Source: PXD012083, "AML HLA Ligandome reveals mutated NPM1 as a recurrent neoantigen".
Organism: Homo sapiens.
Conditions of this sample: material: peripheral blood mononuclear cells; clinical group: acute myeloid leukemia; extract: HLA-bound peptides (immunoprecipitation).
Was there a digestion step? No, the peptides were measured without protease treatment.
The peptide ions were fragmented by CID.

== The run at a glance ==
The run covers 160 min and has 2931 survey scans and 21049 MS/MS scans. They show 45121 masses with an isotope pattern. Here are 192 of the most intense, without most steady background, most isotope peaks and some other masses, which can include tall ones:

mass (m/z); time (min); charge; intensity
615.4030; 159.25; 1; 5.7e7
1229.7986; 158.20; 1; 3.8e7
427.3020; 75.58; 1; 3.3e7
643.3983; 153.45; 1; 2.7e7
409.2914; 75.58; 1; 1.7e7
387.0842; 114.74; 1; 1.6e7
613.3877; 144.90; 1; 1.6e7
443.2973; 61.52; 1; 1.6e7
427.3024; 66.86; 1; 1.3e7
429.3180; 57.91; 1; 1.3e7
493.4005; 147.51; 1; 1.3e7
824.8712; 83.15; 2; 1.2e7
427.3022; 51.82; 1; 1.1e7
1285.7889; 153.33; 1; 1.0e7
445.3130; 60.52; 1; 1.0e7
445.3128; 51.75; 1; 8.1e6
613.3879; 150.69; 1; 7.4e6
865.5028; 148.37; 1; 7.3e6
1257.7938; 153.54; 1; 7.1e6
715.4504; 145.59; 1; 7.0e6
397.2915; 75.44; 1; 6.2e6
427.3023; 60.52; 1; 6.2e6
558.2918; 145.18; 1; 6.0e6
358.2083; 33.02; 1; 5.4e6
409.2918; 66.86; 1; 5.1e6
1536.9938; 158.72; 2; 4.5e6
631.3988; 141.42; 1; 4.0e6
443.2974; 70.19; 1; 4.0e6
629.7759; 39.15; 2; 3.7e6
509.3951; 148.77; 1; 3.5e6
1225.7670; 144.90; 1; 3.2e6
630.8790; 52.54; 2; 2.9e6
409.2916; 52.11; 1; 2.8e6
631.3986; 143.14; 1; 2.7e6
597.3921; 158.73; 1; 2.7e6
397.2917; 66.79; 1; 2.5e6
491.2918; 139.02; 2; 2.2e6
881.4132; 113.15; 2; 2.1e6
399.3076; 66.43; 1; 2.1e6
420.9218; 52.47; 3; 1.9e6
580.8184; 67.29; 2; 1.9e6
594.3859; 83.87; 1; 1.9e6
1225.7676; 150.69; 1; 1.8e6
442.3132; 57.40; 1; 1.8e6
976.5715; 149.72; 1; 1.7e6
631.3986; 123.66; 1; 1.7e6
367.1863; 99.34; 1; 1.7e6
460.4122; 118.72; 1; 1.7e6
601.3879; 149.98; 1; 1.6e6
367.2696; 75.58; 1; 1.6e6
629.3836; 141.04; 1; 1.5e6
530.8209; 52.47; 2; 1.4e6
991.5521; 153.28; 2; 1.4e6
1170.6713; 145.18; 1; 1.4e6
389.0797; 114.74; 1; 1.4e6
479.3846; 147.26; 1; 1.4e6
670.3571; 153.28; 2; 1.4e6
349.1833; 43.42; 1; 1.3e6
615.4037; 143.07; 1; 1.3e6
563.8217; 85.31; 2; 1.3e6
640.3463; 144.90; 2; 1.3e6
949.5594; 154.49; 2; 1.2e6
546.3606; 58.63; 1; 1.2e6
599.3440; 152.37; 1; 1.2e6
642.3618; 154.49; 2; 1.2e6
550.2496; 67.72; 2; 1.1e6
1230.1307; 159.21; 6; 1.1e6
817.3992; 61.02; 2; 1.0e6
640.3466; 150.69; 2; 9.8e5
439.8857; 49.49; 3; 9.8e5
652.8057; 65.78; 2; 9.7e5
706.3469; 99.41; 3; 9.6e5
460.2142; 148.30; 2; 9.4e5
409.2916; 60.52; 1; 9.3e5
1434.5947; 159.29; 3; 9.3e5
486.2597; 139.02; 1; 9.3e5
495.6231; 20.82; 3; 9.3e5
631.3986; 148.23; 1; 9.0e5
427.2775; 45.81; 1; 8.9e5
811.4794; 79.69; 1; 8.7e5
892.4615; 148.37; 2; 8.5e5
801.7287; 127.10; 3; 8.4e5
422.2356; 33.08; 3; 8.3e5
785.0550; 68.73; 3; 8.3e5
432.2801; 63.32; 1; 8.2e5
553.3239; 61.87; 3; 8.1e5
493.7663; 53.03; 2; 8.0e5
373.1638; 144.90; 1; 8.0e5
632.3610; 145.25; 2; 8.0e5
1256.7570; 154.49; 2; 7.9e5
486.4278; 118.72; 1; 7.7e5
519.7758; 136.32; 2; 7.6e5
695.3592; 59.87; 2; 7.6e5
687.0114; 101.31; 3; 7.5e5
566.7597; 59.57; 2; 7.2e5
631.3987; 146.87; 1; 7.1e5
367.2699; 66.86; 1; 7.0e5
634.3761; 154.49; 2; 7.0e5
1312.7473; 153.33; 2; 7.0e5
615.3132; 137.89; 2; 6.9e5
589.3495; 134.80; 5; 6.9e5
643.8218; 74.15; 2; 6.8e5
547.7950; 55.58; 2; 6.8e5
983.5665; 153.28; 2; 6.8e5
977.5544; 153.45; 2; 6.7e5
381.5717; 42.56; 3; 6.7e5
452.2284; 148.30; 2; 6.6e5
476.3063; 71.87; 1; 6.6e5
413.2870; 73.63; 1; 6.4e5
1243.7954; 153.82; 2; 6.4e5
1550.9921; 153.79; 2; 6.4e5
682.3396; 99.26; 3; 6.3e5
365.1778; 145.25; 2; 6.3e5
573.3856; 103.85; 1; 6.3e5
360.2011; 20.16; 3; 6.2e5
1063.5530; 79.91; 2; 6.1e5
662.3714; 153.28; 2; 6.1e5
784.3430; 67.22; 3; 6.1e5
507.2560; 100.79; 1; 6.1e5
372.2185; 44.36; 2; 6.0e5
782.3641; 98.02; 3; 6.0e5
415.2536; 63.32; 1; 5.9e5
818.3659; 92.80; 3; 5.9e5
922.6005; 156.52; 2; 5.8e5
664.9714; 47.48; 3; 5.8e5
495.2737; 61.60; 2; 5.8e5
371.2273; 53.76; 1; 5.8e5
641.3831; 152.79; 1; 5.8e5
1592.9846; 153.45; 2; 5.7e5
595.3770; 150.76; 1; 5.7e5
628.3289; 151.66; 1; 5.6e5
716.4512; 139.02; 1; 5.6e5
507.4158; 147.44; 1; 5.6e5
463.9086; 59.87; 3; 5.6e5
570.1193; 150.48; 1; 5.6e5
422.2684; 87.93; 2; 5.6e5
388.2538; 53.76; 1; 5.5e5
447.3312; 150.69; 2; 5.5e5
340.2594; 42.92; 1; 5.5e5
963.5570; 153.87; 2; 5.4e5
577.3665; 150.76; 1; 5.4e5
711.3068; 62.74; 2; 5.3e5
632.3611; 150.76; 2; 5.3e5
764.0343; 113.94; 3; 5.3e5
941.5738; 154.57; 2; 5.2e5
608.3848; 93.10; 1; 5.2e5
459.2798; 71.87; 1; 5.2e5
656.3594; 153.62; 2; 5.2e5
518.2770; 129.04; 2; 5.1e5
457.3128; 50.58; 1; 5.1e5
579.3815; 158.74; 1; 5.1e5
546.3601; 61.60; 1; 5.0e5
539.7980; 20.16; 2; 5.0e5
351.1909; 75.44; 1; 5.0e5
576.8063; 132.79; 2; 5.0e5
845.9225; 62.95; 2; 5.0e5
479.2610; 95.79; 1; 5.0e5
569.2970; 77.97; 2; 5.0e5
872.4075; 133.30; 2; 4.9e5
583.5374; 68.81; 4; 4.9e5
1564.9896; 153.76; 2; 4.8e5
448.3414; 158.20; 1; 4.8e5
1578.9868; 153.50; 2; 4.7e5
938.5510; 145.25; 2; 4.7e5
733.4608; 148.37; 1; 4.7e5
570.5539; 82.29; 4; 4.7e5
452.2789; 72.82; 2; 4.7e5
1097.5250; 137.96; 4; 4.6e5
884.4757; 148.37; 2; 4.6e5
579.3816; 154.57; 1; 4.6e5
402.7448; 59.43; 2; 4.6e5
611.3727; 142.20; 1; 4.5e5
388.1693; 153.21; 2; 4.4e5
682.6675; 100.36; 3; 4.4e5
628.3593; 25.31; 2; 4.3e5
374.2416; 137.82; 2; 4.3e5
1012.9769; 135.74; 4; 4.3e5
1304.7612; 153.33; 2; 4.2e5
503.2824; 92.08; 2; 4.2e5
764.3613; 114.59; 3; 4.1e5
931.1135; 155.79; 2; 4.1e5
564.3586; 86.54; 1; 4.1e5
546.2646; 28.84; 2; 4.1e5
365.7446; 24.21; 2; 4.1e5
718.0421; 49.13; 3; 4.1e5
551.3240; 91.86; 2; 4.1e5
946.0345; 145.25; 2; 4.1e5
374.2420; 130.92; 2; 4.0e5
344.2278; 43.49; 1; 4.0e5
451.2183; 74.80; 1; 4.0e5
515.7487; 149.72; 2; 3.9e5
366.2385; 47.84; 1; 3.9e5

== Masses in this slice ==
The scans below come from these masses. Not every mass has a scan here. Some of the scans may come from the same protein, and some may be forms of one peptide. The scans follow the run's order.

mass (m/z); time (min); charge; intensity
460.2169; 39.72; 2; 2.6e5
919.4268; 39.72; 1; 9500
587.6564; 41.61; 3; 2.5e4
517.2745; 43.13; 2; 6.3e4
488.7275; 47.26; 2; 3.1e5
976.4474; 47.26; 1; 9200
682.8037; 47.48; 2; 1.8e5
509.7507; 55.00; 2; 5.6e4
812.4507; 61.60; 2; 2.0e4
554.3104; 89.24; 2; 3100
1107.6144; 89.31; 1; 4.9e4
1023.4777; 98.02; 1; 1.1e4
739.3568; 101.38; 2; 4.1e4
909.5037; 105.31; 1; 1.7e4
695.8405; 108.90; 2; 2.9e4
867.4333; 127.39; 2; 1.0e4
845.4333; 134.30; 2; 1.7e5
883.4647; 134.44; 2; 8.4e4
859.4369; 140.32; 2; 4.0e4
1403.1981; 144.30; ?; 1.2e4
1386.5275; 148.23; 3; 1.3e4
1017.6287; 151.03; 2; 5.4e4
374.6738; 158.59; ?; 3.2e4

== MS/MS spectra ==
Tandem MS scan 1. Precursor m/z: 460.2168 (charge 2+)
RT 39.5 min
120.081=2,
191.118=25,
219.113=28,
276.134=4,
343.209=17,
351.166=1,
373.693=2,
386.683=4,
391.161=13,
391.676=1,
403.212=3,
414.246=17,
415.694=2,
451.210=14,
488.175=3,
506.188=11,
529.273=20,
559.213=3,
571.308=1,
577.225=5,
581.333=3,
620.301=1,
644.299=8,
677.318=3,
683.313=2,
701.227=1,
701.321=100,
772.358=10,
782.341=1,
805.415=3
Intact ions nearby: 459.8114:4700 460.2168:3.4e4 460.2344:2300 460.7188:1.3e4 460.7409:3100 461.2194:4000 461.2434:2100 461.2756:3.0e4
Ranked matches:
  FAGDDAPRA, probability 99%
Protein: Actin, cytoplasmic 1 (ACTB, P60709) (or a close relative)
Peak labels: y3 +PRA 343.21; y4 +A 414.25; y5 +D 529.27; y6 +D 644.30; y7 +G 701.32; y7²⁺ 351.17; y8 +A 772.36; y8²⁺ 386.68; b2 +FA 219.11; b3 +G 276.13; b4 +D 391.16; b5 +D 506.19; b6 +A 577.23; b8²⁺ +PR 415.69; y7-H2O 683.31; b5-H2O 488.18; b6-H2O 559.21; a2 191.12; precursor-H2O²⁺ 451.21; imm(F) 120.08

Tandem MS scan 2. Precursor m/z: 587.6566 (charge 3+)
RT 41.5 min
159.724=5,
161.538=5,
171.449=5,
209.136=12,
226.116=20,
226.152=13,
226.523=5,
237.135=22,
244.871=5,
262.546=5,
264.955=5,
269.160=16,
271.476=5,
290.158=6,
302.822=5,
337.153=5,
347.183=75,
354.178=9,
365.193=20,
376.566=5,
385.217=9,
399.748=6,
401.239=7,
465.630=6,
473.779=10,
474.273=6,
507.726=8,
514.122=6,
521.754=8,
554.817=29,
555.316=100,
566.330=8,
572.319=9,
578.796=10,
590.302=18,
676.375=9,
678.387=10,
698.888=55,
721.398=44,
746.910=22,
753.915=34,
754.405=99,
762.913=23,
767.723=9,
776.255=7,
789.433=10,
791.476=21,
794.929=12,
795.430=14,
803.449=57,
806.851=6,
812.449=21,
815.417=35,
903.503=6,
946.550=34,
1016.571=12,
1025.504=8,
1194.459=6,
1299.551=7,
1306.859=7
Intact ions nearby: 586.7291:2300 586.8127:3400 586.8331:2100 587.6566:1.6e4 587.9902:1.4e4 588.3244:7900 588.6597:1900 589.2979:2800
Ranked matches:
  HVQPQPQPKPQVQLH, probability 99%
Protein: Zyxin (ZYX, Q15942)
Peak labels: y2 +LH 269.16; y6 721.40; y8 +PK 946.55; y8²⁺ 473.78; y12²⁺ 698.89; y13²⁺ +Q 762.91; y14²⁺ +V 812.45; b2 +HV 237.14; b3 +Q 365.19; b5 +PQ 590.30; b7 +PQ 815.42; b13²⁺ 746.91; b14²⁺ +L 803.45; y13-NH3²⁺ 754.41; b3-H2O 347.18; b14-NH3²⁺ 794.93; a2 209.14; internal QPQ 354.18; internal PQVQL 566.33; internal PQPQPK 676.38; b14-NH3²⁺+i 795.43

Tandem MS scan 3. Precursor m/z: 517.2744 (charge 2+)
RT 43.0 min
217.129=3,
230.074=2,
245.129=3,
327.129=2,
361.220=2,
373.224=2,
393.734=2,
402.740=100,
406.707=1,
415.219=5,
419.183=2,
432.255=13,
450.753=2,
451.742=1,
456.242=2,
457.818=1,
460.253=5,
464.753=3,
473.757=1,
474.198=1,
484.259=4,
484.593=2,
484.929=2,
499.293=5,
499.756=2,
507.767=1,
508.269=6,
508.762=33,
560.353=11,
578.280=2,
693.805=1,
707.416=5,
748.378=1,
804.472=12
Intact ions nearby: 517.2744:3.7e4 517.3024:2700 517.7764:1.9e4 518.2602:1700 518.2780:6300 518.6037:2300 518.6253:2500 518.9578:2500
Ranked matches:
  NDPFKARVS, probability 99%
Protein: Zyxin (ZYX, Q15942)
Peak labels: y3 +RVS 361.22; y4 +A 432.26; y5 +K 560.35; y6 +F 707.42; y7 +P 804.47; y7²⁺ 402.74; y8²⁺ +D 460.25; b2 +ND 230.07; b3 +P 327.13; b4 +F 474.20; b7²⁺ +KAR 415.22; b8²⁺ +V 464.75; y7-H2O²⁺ 393.73; y8-NH3²⁺ 451.74; b7-NH3²⁺ 406.71; b8-NH3²⁺ 456.24; precursor-H2O²⁺ 508.27; precursor-NH3²⁺ 508.76; internal PF 245.13; internal PFK 373.22

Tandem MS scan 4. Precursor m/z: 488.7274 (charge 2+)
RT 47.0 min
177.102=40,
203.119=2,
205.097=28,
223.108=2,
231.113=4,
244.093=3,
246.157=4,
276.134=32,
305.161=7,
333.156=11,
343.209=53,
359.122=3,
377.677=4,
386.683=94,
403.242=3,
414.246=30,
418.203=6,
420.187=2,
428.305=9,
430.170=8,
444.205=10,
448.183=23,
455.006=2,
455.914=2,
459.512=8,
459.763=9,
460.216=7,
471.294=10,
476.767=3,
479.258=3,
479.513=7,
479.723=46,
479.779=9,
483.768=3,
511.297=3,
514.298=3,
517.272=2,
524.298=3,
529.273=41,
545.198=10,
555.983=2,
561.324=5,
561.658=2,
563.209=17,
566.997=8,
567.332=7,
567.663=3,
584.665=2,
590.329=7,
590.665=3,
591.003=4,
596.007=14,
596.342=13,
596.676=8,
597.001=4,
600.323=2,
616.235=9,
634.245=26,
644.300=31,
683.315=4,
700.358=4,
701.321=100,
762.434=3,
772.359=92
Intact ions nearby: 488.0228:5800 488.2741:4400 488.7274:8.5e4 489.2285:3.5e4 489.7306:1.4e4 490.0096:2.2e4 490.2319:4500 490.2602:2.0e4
Against scan 1, the neutral mass is about 57.02 Da heavier. Shared peaks include that scan's y3, y4, y5, y6, y7, y8 and y8²⁺. Shifted by that mass: scan 1's b2 to 276.13 (b3 here), b3 to 333.16 (b4 here), b4 to 448.18 (b5 here), b5 to 563.21 (b6 here), b6 to 634.25 (b7 here).
Ranked matches:
  GFAGDDAPRA, probability 99%
Protein: Actin, cytoplasmic 1 (ACTB, P60709) (or a close relative)
Peak labels: y2 +RA 246.16; y3 +P 343.21; y4 +A 414.25; y5 +D 529.27; y6 +D 644.30; y7 +G 701.32; y8 +A 772.36; y8²⁺ 386.68; y9²⁺ +F 460.22; b2 +GF 205.10; b3 +A 276.13; b4 +G 333.16; b5 +D 448.18; b6 +D 563.21; b7 +A 634.25; b9²⁺ +PR 444.21; y7-H2O 683.32; y8-H2O²⁺ 377.68; b5-H2O 430.17; b6-H2O 545.20; b7-H2O 616.24; a2 177.10; a4 305.16; a5 420.19; precursor-H2O²⁺ 479.72; internal AGD 244.09; internal AGDD 359.12

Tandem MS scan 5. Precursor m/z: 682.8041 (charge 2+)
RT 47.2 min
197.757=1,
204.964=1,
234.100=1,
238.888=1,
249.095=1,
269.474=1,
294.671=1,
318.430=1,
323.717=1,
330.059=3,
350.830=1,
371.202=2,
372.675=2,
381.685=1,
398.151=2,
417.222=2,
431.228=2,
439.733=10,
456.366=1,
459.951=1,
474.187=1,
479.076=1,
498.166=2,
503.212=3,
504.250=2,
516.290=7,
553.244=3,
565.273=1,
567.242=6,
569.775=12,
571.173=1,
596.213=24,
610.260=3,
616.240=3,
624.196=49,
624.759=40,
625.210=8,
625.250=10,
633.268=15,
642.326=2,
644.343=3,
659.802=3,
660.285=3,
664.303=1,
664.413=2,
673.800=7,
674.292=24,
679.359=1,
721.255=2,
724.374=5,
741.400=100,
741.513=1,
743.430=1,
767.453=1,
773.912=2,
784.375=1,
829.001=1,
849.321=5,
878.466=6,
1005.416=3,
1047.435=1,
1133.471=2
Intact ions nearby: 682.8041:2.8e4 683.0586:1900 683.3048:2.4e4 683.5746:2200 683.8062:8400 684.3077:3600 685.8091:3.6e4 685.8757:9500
Ranked matches:
  (-17.03)-QDMEHPQRQNV, probability 99%
Protein: Zyxin (ZYX, Q15942)
Peak labels: y4 516.29; y5 +Q 644.34; y6 +P 741.40; y6²⁺ 371.20; y7 +H 878.47; y7²⁺ 439.73; y8²⁺ +E 504.25; y9²⁺ +M 569.78; b6 721.26; b7 +Q 849.32; b8 +R 1005.42; b8²⁺ 503.21; b9 +Q 1133.47; b9²⁺ 567.24; y6-NH3 724.37; y7-NH3²⁺ 431.23; precursor-H2O²⁺ 673.80; precursor-NH3²⁺ 674.29; internal MEH 398.15

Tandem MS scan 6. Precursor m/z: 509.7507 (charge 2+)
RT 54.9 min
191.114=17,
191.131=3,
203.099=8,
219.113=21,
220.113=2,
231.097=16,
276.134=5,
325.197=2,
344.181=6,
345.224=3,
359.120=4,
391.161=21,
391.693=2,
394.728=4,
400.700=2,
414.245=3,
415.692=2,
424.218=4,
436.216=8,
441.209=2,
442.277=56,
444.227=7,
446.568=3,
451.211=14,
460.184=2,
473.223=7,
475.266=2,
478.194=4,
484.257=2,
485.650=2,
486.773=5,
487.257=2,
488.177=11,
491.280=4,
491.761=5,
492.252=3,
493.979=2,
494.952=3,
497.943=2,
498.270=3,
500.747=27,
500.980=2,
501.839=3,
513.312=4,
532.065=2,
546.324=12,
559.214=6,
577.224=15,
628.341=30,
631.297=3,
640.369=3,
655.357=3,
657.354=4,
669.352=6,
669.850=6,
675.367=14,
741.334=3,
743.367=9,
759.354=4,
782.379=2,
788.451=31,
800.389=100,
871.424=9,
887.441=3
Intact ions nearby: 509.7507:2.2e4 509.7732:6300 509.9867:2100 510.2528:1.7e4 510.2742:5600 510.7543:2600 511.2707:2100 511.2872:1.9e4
Against scan 1, this peptide measures about 99.07 Da heavier. Recurring here: that scan's b2, b3, b4, b6 and b8²⁺. Shifted by that mass: that scan's y3 to 442.28 (y4 here), y4 to 513.31 (y5 here), y5 to 628.34 (y6 here), y6 to 743.37 (y7 here), y7 to 800.39 (y8 here).
Ranked matches:
  FAGDDAPRAV, probability 99%
Protein: Actin, cytoplasmic 1 (ACTB, P60709) (or a close relative)
Peak labels: y3 +RAV 345.22; y4 +P 442.28; y5 +A 513.31; y6 +D 628.34; y7 +D 743.37; y8 +G 800.39; y8²⁺ 400.70; y9 +A 871.42; y9²⁺ 436.22; b2 +FA 219.11; b3 +G 276.13; b4 +D 391.16; b6 +DA 577.22; b8²⁺ +PR 415.69; b9²⁺ +A 451.21; y8-H2O 782.38; y8-H2O²⁺ 391.69; b5-H2O 488.18; b6-H2O 559.21; precursor-H2O²⁺ 500.75; internal APR 325.20; internal AGDD 359.12
Likely co-fragmented peptide: TEIEGTQKL (2+), giving b2 231.10; b3 344.18; b4 473.22; y5 546.32; b6 631.30; y6 675.37; b7 759.35; y7 788.45; b8 887.44

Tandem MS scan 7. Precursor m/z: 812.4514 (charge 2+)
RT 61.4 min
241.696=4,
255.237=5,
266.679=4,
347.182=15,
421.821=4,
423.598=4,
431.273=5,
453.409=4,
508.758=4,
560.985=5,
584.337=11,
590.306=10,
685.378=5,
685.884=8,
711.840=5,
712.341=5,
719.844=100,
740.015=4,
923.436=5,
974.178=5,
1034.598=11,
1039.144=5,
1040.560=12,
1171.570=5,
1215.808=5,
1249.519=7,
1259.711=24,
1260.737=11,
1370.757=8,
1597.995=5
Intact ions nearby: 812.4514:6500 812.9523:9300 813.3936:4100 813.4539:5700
Ranked matches:
  HVQPQPQPKPQVQL, probability 60%
Protein: Zyxin (ZYX, Q15942), if the peptide is right
Peak labels: y5 584.34; y9 1034.60; y11 +PQ 1259.71; b5 590.31; b9 1040.56; y12-NH3 1370.76; y12-NH3²⁺ 685.88; b3-H2O 347.18

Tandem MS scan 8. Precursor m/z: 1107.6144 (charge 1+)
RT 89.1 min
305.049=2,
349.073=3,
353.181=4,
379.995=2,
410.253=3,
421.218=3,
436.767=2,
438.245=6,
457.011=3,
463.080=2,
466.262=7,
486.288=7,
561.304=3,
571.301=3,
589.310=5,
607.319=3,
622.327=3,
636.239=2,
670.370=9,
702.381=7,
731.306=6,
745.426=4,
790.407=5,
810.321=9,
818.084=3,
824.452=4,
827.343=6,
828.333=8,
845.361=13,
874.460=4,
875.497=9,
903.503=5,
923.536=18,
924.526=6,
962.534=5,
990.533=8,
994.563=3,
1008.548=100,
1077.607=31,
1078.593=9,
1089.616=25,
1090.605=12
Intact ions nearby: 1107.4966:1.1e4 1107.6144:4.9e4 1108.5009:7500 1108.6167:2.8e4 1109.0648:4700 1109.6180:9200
Ranked matches:
  (+42.01)-AAPRPSPAISV, probability 99%
Protein: Zyxin (ZYX, Q15942)
Peak labels: y5 486.29; y7 +PS 670.37; y9 +PR 923.54; y10 +A 994.56; b4 438.25; b6 +PS 622.33; b8 +PA 790.41; b9 +I 903.50; b10 +S 990.53; a10 962.53; precursor-H2O 1089.62; precursor-NH3 1090.61; internal PSPA 353.18; internal PSPAI 466.26

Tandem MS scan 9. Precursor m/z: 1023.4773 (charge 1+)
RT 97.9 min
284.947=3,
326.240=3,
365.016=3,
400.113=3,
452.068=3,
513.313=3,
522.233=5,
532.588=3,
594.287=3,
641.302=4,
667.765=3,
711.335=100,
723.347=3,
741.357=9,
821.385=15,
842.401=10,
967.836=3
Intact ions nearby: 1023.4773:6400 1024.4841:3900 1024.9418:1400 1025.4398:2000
Ranked matches:
  SPQPPSFTY, probability 98%
Protein: Zyxin (ZYX, Q15942)
Peak labels: y6 711.34; b6 594.29; b7 +F 741.36; b8 +T 842.40; y7-H2O 821.39; b7-H2O 723.35

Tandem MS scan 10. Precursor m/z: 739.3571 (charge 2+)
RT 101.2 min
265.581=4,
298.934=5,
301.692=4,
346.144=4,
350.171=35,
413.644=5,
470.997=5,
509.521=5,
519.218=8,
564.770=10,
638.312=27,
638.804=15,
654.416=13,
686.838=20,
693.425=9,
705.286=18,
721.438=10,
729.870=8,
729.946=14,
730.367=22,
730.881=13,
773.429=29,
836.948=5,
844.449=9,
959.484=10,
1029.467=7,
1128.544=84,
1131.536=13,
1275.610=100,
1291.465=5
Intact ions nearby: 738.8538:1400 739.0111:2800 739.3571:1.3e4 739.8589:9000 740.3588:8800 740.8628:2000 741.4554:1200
Ranked matches:
  AGFAGDDAPRAVFPS, probability 99%
Protein: Actin, cytoplasmic 1 (ACTB, P60709) (or a close relative)
Peak labels: y3 +FPS 350.17; y7 773.43; y9 +DA 959.48; y11 +GD 1131.54; b6 519.22; b8 +DA 705.29; b11 +PRA 1029.47; b12 +V 1128.54; b12²⁺ 564.77; b13 +F 1275.61; b13²⁺ 638.31; b14²⁺ +P 686.84

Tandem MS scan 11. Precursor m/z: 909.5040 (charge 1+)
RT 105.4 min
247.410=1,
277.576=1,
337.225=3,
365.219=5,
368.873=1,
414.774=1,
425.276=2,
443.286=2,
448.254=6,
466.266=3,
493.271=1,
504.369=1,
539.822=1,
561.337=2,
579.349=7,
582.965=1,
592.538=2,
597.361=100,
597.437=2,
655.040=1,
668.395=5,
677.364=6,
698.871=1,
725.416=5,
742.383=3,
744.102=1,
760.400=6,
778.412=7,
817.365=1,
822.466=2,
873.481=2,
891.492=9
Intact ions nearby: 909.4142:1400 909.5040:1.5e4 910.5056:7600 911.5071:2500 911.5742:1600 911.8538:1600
Ranked matches:
  SPGAPGPLTL, probability 99%
Protein: Zyxin (ZYX, Q15942)
Peak labels: y4 443.29; y6 +PG 597.36; y7 +A 668.40; y8 +G 725.42; y9 +P 822.47; b8 677.36; b9 +T 778.41; y4-H2O 425.28; y6-H2O 579.35; b9-H2O 760.40; precursor-H2O 891.49; internal PGPL 365.22; internal PGPLT 466.27

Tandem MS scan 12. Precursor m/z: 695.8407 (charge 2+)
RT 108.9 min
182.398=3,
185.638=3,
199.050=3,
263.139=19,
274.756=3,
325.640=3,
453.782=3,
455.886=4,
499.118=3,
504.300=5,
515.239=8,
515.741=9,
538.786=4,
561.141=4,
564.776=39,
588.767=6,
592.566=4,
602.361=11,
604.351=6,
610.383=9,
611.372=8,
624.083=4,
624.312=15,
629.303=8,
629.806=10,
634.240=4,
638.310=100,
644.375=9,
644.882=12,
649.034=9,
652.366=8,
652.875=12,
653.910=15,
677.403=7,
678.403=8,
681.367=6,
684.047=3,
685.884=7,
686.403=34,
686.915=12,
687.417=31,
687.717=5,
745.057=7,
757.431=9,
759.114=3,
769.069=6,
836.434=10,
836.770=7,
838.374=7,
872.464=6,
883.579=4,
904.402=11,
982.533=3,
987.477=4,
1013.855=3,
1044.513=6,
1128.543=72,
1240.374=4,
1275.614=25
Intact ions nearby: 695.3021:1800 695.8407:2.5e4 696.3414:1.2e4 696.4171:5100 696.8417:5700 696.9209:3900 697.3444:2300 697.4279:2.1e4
Compared with scan 10, the neutral mass is about 87.03 Da lighter. Shared peaks include scan 10's b12, b12²⁺, b13 and b13²⁺. Moved by the same mass: that scan's y3 to 263.14 (y2 here), y7 to 686.40 (y6 here), y9 to 872.46 (y8 here), y11 to 1044.51 (y10 here).
Ranked matches:
  AGFAGDDAPRAVFP, probability 99%
Protein: Actin, cytoplasmic 1 (ACTB, P60709) (or a close relative)
Peak labels: y2 +FP 263.14; y6 686.40; y7 +A 757.43; y8 +D 872.46; y10 +GD 1044.51; b11²⁺ 515.24; b12 +V 1128.54; b12²⁺ 564.78; b13 +F 1275.61; b13²⁺ 638.31; b13-H2O²⁺ 629.30; b11²⁺+i 515.74; b13-H2O²⁺+i 629.81

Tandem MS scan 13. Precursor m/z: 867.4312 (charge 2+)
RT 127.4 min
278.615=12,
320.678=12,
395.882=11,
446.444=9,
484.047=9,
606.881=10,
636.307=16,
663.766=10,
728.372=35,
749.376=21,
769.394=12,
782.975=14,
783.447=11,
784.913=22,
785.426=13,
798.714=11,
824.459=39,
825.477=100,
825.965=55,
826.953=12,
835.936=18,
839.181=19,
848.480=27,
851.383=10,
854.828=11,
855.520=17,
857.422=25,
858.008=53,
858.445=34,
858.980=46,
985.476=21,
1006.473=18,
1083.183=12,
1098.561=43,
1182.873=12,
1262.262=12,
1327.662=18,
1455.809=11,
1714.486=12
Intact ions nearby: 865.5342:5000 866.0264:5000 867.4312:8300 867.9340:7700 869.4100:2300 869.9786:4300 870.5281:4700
Ranked matches:
  KEVEELEQLTQQLM(+15.99), probability 90%
Protein: Zyxin (ZYX, Q15942)
Peak labels: y5 636.31; y6 +L 749.38; y8 +EQ 1006.47; b6 728.37; b7 +E 857.42; b8 +Q 985.48; b9 +L 1098.56; b11 +TQ 1327.66; b13²⁺ +QL 784.91; precursor-H2O²⁺ 858.45

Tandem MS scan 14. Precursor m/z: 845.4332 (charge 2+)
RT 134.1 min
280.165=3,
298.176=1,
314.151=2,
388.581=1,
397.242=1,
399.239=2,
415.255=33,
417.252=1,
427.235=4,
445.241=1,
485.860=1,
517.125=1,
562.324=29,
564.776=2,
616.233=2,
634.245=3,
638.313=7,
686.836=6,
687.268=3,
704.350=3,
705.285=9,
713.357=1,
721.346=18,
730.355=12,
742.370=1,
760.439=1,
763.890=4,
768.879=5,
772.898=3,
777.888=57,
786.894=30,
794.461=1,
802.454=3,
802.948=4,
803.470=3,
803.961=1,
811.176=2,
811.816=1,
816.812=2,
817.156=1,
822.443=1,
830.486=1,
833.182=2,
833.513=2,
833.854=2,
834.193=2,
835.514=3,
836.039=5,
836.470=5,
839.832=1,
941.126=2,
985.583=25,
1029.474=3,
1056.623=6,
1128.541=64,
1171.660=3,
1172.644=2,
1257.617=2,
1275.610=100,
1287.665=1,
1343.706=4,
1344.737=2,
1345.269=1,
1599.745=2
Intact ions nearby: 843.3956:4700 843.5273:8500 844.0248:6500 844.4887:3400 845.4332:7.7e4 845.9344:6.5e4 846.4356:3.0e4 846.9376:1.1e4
Compared with scan 10, this peptide measures about 212.15 Da heavier. The peaks in common include that scan's b8, b11, b12, b12²⁺, b13, b13²⁺ and b14²⁺. Moved by the same mass: that scan's y3 to 562.32 (y5 here), y7 to 985.58 (y9 here), y11 to 1343.71 (y13 here).
Ranked matches:
  AGFAGDDAPRAVFPSIV, probability 99%
Protein: Actin, cytoplasmic 1 (ACTB, P60709) (or a close relative)
Peak labels: y4 415.26; y5 +F 562.32; y9 985.58; y10 +A 1056.62; y13 +GDD 1343.71; b7 634.25; b8 +A 705.29; b11 +PRA 1029.47; b12 +V 1128.54; b12²⁺ 564.78; b13 +F 1275.61; b13²⁺ 638.31; b14²⁺ +P 686.84; b15²⁺ +S 730.36; b16²⁺ +I 786.89; y4-H2O 397.24; y15-NH3²⁺ 772.90; b7-H2O 616.23; b8-H2O 687.27; b15-H2O²⁺ 721.35; b16-H2O²⁺ 777.89; internal PSI-H2O 280.17; internal PSI 298.18; internal FPSI 445.24

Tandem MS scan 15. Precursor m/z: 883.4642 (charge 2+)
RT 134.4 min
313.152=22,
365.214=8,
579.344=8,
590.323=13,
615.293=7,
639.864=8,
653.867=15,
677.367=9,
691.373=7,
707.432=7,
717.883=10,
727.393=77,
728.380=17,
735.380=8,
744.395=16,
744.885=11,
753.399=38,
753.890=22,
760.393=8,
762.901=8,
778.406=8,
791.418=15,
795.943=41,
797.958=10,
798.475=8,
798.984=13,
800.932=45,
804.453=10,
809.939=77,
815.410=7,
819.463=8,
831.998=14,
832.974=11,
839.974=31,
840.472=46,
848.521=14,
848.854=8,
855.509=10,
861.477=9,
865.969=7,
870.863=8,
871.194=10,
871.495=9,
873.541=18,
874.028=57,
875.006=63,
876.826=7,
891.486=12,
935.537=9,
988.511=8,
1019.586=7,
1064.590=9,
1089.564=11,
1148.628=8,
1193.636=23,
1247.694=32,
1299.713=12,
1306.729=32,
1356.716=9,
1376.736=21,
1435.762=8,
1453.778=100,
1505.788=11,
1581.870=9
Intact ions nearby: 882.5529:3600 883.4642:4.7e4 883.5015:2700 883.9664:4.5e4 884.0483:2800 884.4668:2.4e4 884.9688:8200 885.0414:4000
Relative to scan 11, this peptide measures about 856.42 Da heavier. The peaks in common include that scan's b8 and b9. Moved by the same mass: scan 11's y4 to 1299.71 (y11 here), y6 to 1453.78 (y13 here).
Ranked matches:
  SPGAPGPLTLKEVEELE, probability 99%
Protein: Zyxin (ZYX, Q15942)
Peak labels: y8 988.51; y9 +T 1089.56; y11 +PL 1299.71; y12 +G 1356.72; y13 +P 1453.78; y13²⁺ 727.39; y14²⁺ +A 762.90; y15²⁺ +G 791.42; b4 313.15; b8 677.37; b9 +T 778.41; b10 +L 891.49; b11 +K 1019.59; b12 +E 1148.63; b13 +V 1247.69; b14 +E 1376.74; b15 +E 1505.79; b15²⁺ 753.40; b16²⁺ +L 809.94; y13-H2O 1435.76; b9-H2O 760.39; b15-H2O²⁺ 744.40; b15-NH3²⁺ 744.89; b16-H2O²⁺ 800.93; internal PGPL 365.21; internal PGPLTL 579.34

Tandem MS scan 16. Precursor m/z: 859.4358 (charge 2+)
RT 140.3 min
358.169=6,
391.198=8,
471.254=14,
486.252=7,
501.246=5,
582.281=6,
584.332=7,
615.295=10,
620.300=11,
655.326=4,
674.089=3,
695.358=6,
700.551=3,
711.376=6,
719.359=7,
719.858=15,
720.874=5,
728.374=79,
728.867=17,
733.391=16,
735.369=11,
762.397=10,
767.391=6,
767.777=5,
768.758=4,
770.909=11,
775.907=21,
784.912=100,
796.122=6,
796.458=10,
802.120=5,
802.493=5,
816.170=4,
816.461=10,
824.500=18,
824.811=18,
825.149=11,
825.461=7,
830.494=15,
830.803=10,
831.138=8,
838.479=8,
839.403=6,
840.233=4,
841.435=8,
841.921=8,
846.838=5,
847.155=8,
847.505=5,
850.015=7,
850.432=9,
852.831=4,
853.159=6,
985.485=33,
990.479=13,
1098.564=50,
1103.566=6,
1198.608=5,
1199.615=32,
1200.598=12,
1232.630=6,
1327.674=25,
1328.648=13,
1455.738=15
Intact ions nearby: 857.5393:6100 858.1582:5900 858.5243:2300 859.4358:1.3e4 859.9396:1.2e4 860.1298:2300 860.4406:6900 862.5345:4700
Compared with scan 13, the neutral mass is about 15.99 Da lighter. The peaks in common include scan 13's b6, b8, b9, b11 and b13²⁺. Moved by the same mass: scan 13's y6 to 733.39, y8 to 990.48.
Ranked matches:
  KEVEELEQLTQQLM, probability 99%
Protein: Zyxin (ZYX, Q15942)
Peak labels: y3 +QLM 391.20; y5 +TQ 620.30; y6 +L 733.39; y8 +EQ 990.48; y9 +L 1103.57; y10 +E 1232.63; b4 486.25; b5 +E 615.30; b6 +L 728.37; b8 +EQ 985.49; b9 +L 1098.56; b10 +T 1199.62; b11 +Q 1327.67; b12 +Q 1455.74; b13²⁺ +L 784.91; y4-H2O 501.25; b7-H2O 839.40; b11-H2O²⁺ 655.33; b12-H2O²⁺ 719.36; b12-NH3²⁺ 719.86; b13-H2O²⁺ 775.91; precursor-H2O²⁺ 850.43; internal TQQ 358.17; internal QLTQ 471.25

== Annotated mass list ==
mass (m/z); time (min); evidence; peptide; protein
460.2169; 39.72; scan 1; FAGDDAPRA; ACTB (or a close relative)
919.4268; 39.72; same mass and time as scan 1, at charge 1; FAGDDAPRA; ACTB (or a close relative)
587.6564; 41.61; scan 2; HVQPQPQPKPQVQLH; ZYX
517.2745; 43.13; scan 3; NDPFKARVS; ZYX
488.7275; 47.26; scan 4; GFAGDDAPRA; ACTB (or a close relative)
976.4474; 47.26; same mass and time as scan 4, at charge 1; GFAGDDAPRA; ACTB (or a close relative)
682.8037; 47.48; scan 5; (-17.03)-QDMEHPQRQNV; ZYX
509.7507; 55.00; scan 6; FAGDDAPRAV; ACTB (or a close relative)
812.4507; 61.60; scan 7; HVQPQPQPKPQVQL (uncertain); ZYX, if the peptide is right
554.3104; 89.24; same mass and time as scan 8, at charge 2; (+42.01)-AAPRPSPAISV; ZYX
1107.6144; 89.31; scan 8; (+42.01)-AAPRPSPAISV; ZYX
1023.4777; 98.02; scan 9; SPQPPSFTY; ZYX
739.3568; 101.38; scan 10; AGFAGDDAPRAVFPS; ACTB (or a close relative)
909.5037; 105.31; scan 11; SPGAPGPLTL; ZYX
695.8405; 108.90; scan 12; AGFAGDDAPRAVFP; ACTB (or a close relative)
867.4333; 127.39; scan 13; KEVEELEQLTQQLM(+15.99); ZYX
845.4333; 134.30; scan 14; AGFAGDDAPRAVFPSIV; ACTB (or a close relative)
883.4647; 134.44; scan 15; SPGAPGPLTLKEVEELE; ZYX
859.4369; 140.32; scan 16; KEVEELEQLTQQLM; ZYX
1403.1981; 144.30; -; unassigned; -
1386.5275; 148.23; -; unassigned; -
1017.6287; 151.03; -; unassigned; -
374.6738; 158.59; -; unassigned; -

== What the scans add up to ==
- Scans 1, 4, 6, 10, 12 and 14: 6 peptides of Actin, cytoplasmic 1 (ACTB, P60709). These scans cover residues 19-35 of its 375 residues. Each could also come from a close relative.
- Scans 2, 3, 5, 8, 9, 11, 13, 15 and 16: 8 peptides of Zyxin (ZYX, Q15942). These scans cover residues 2-12, 161-169, 223-237, 308-316 and 344-378 of its 572 residues. Scan 7 may belong here too.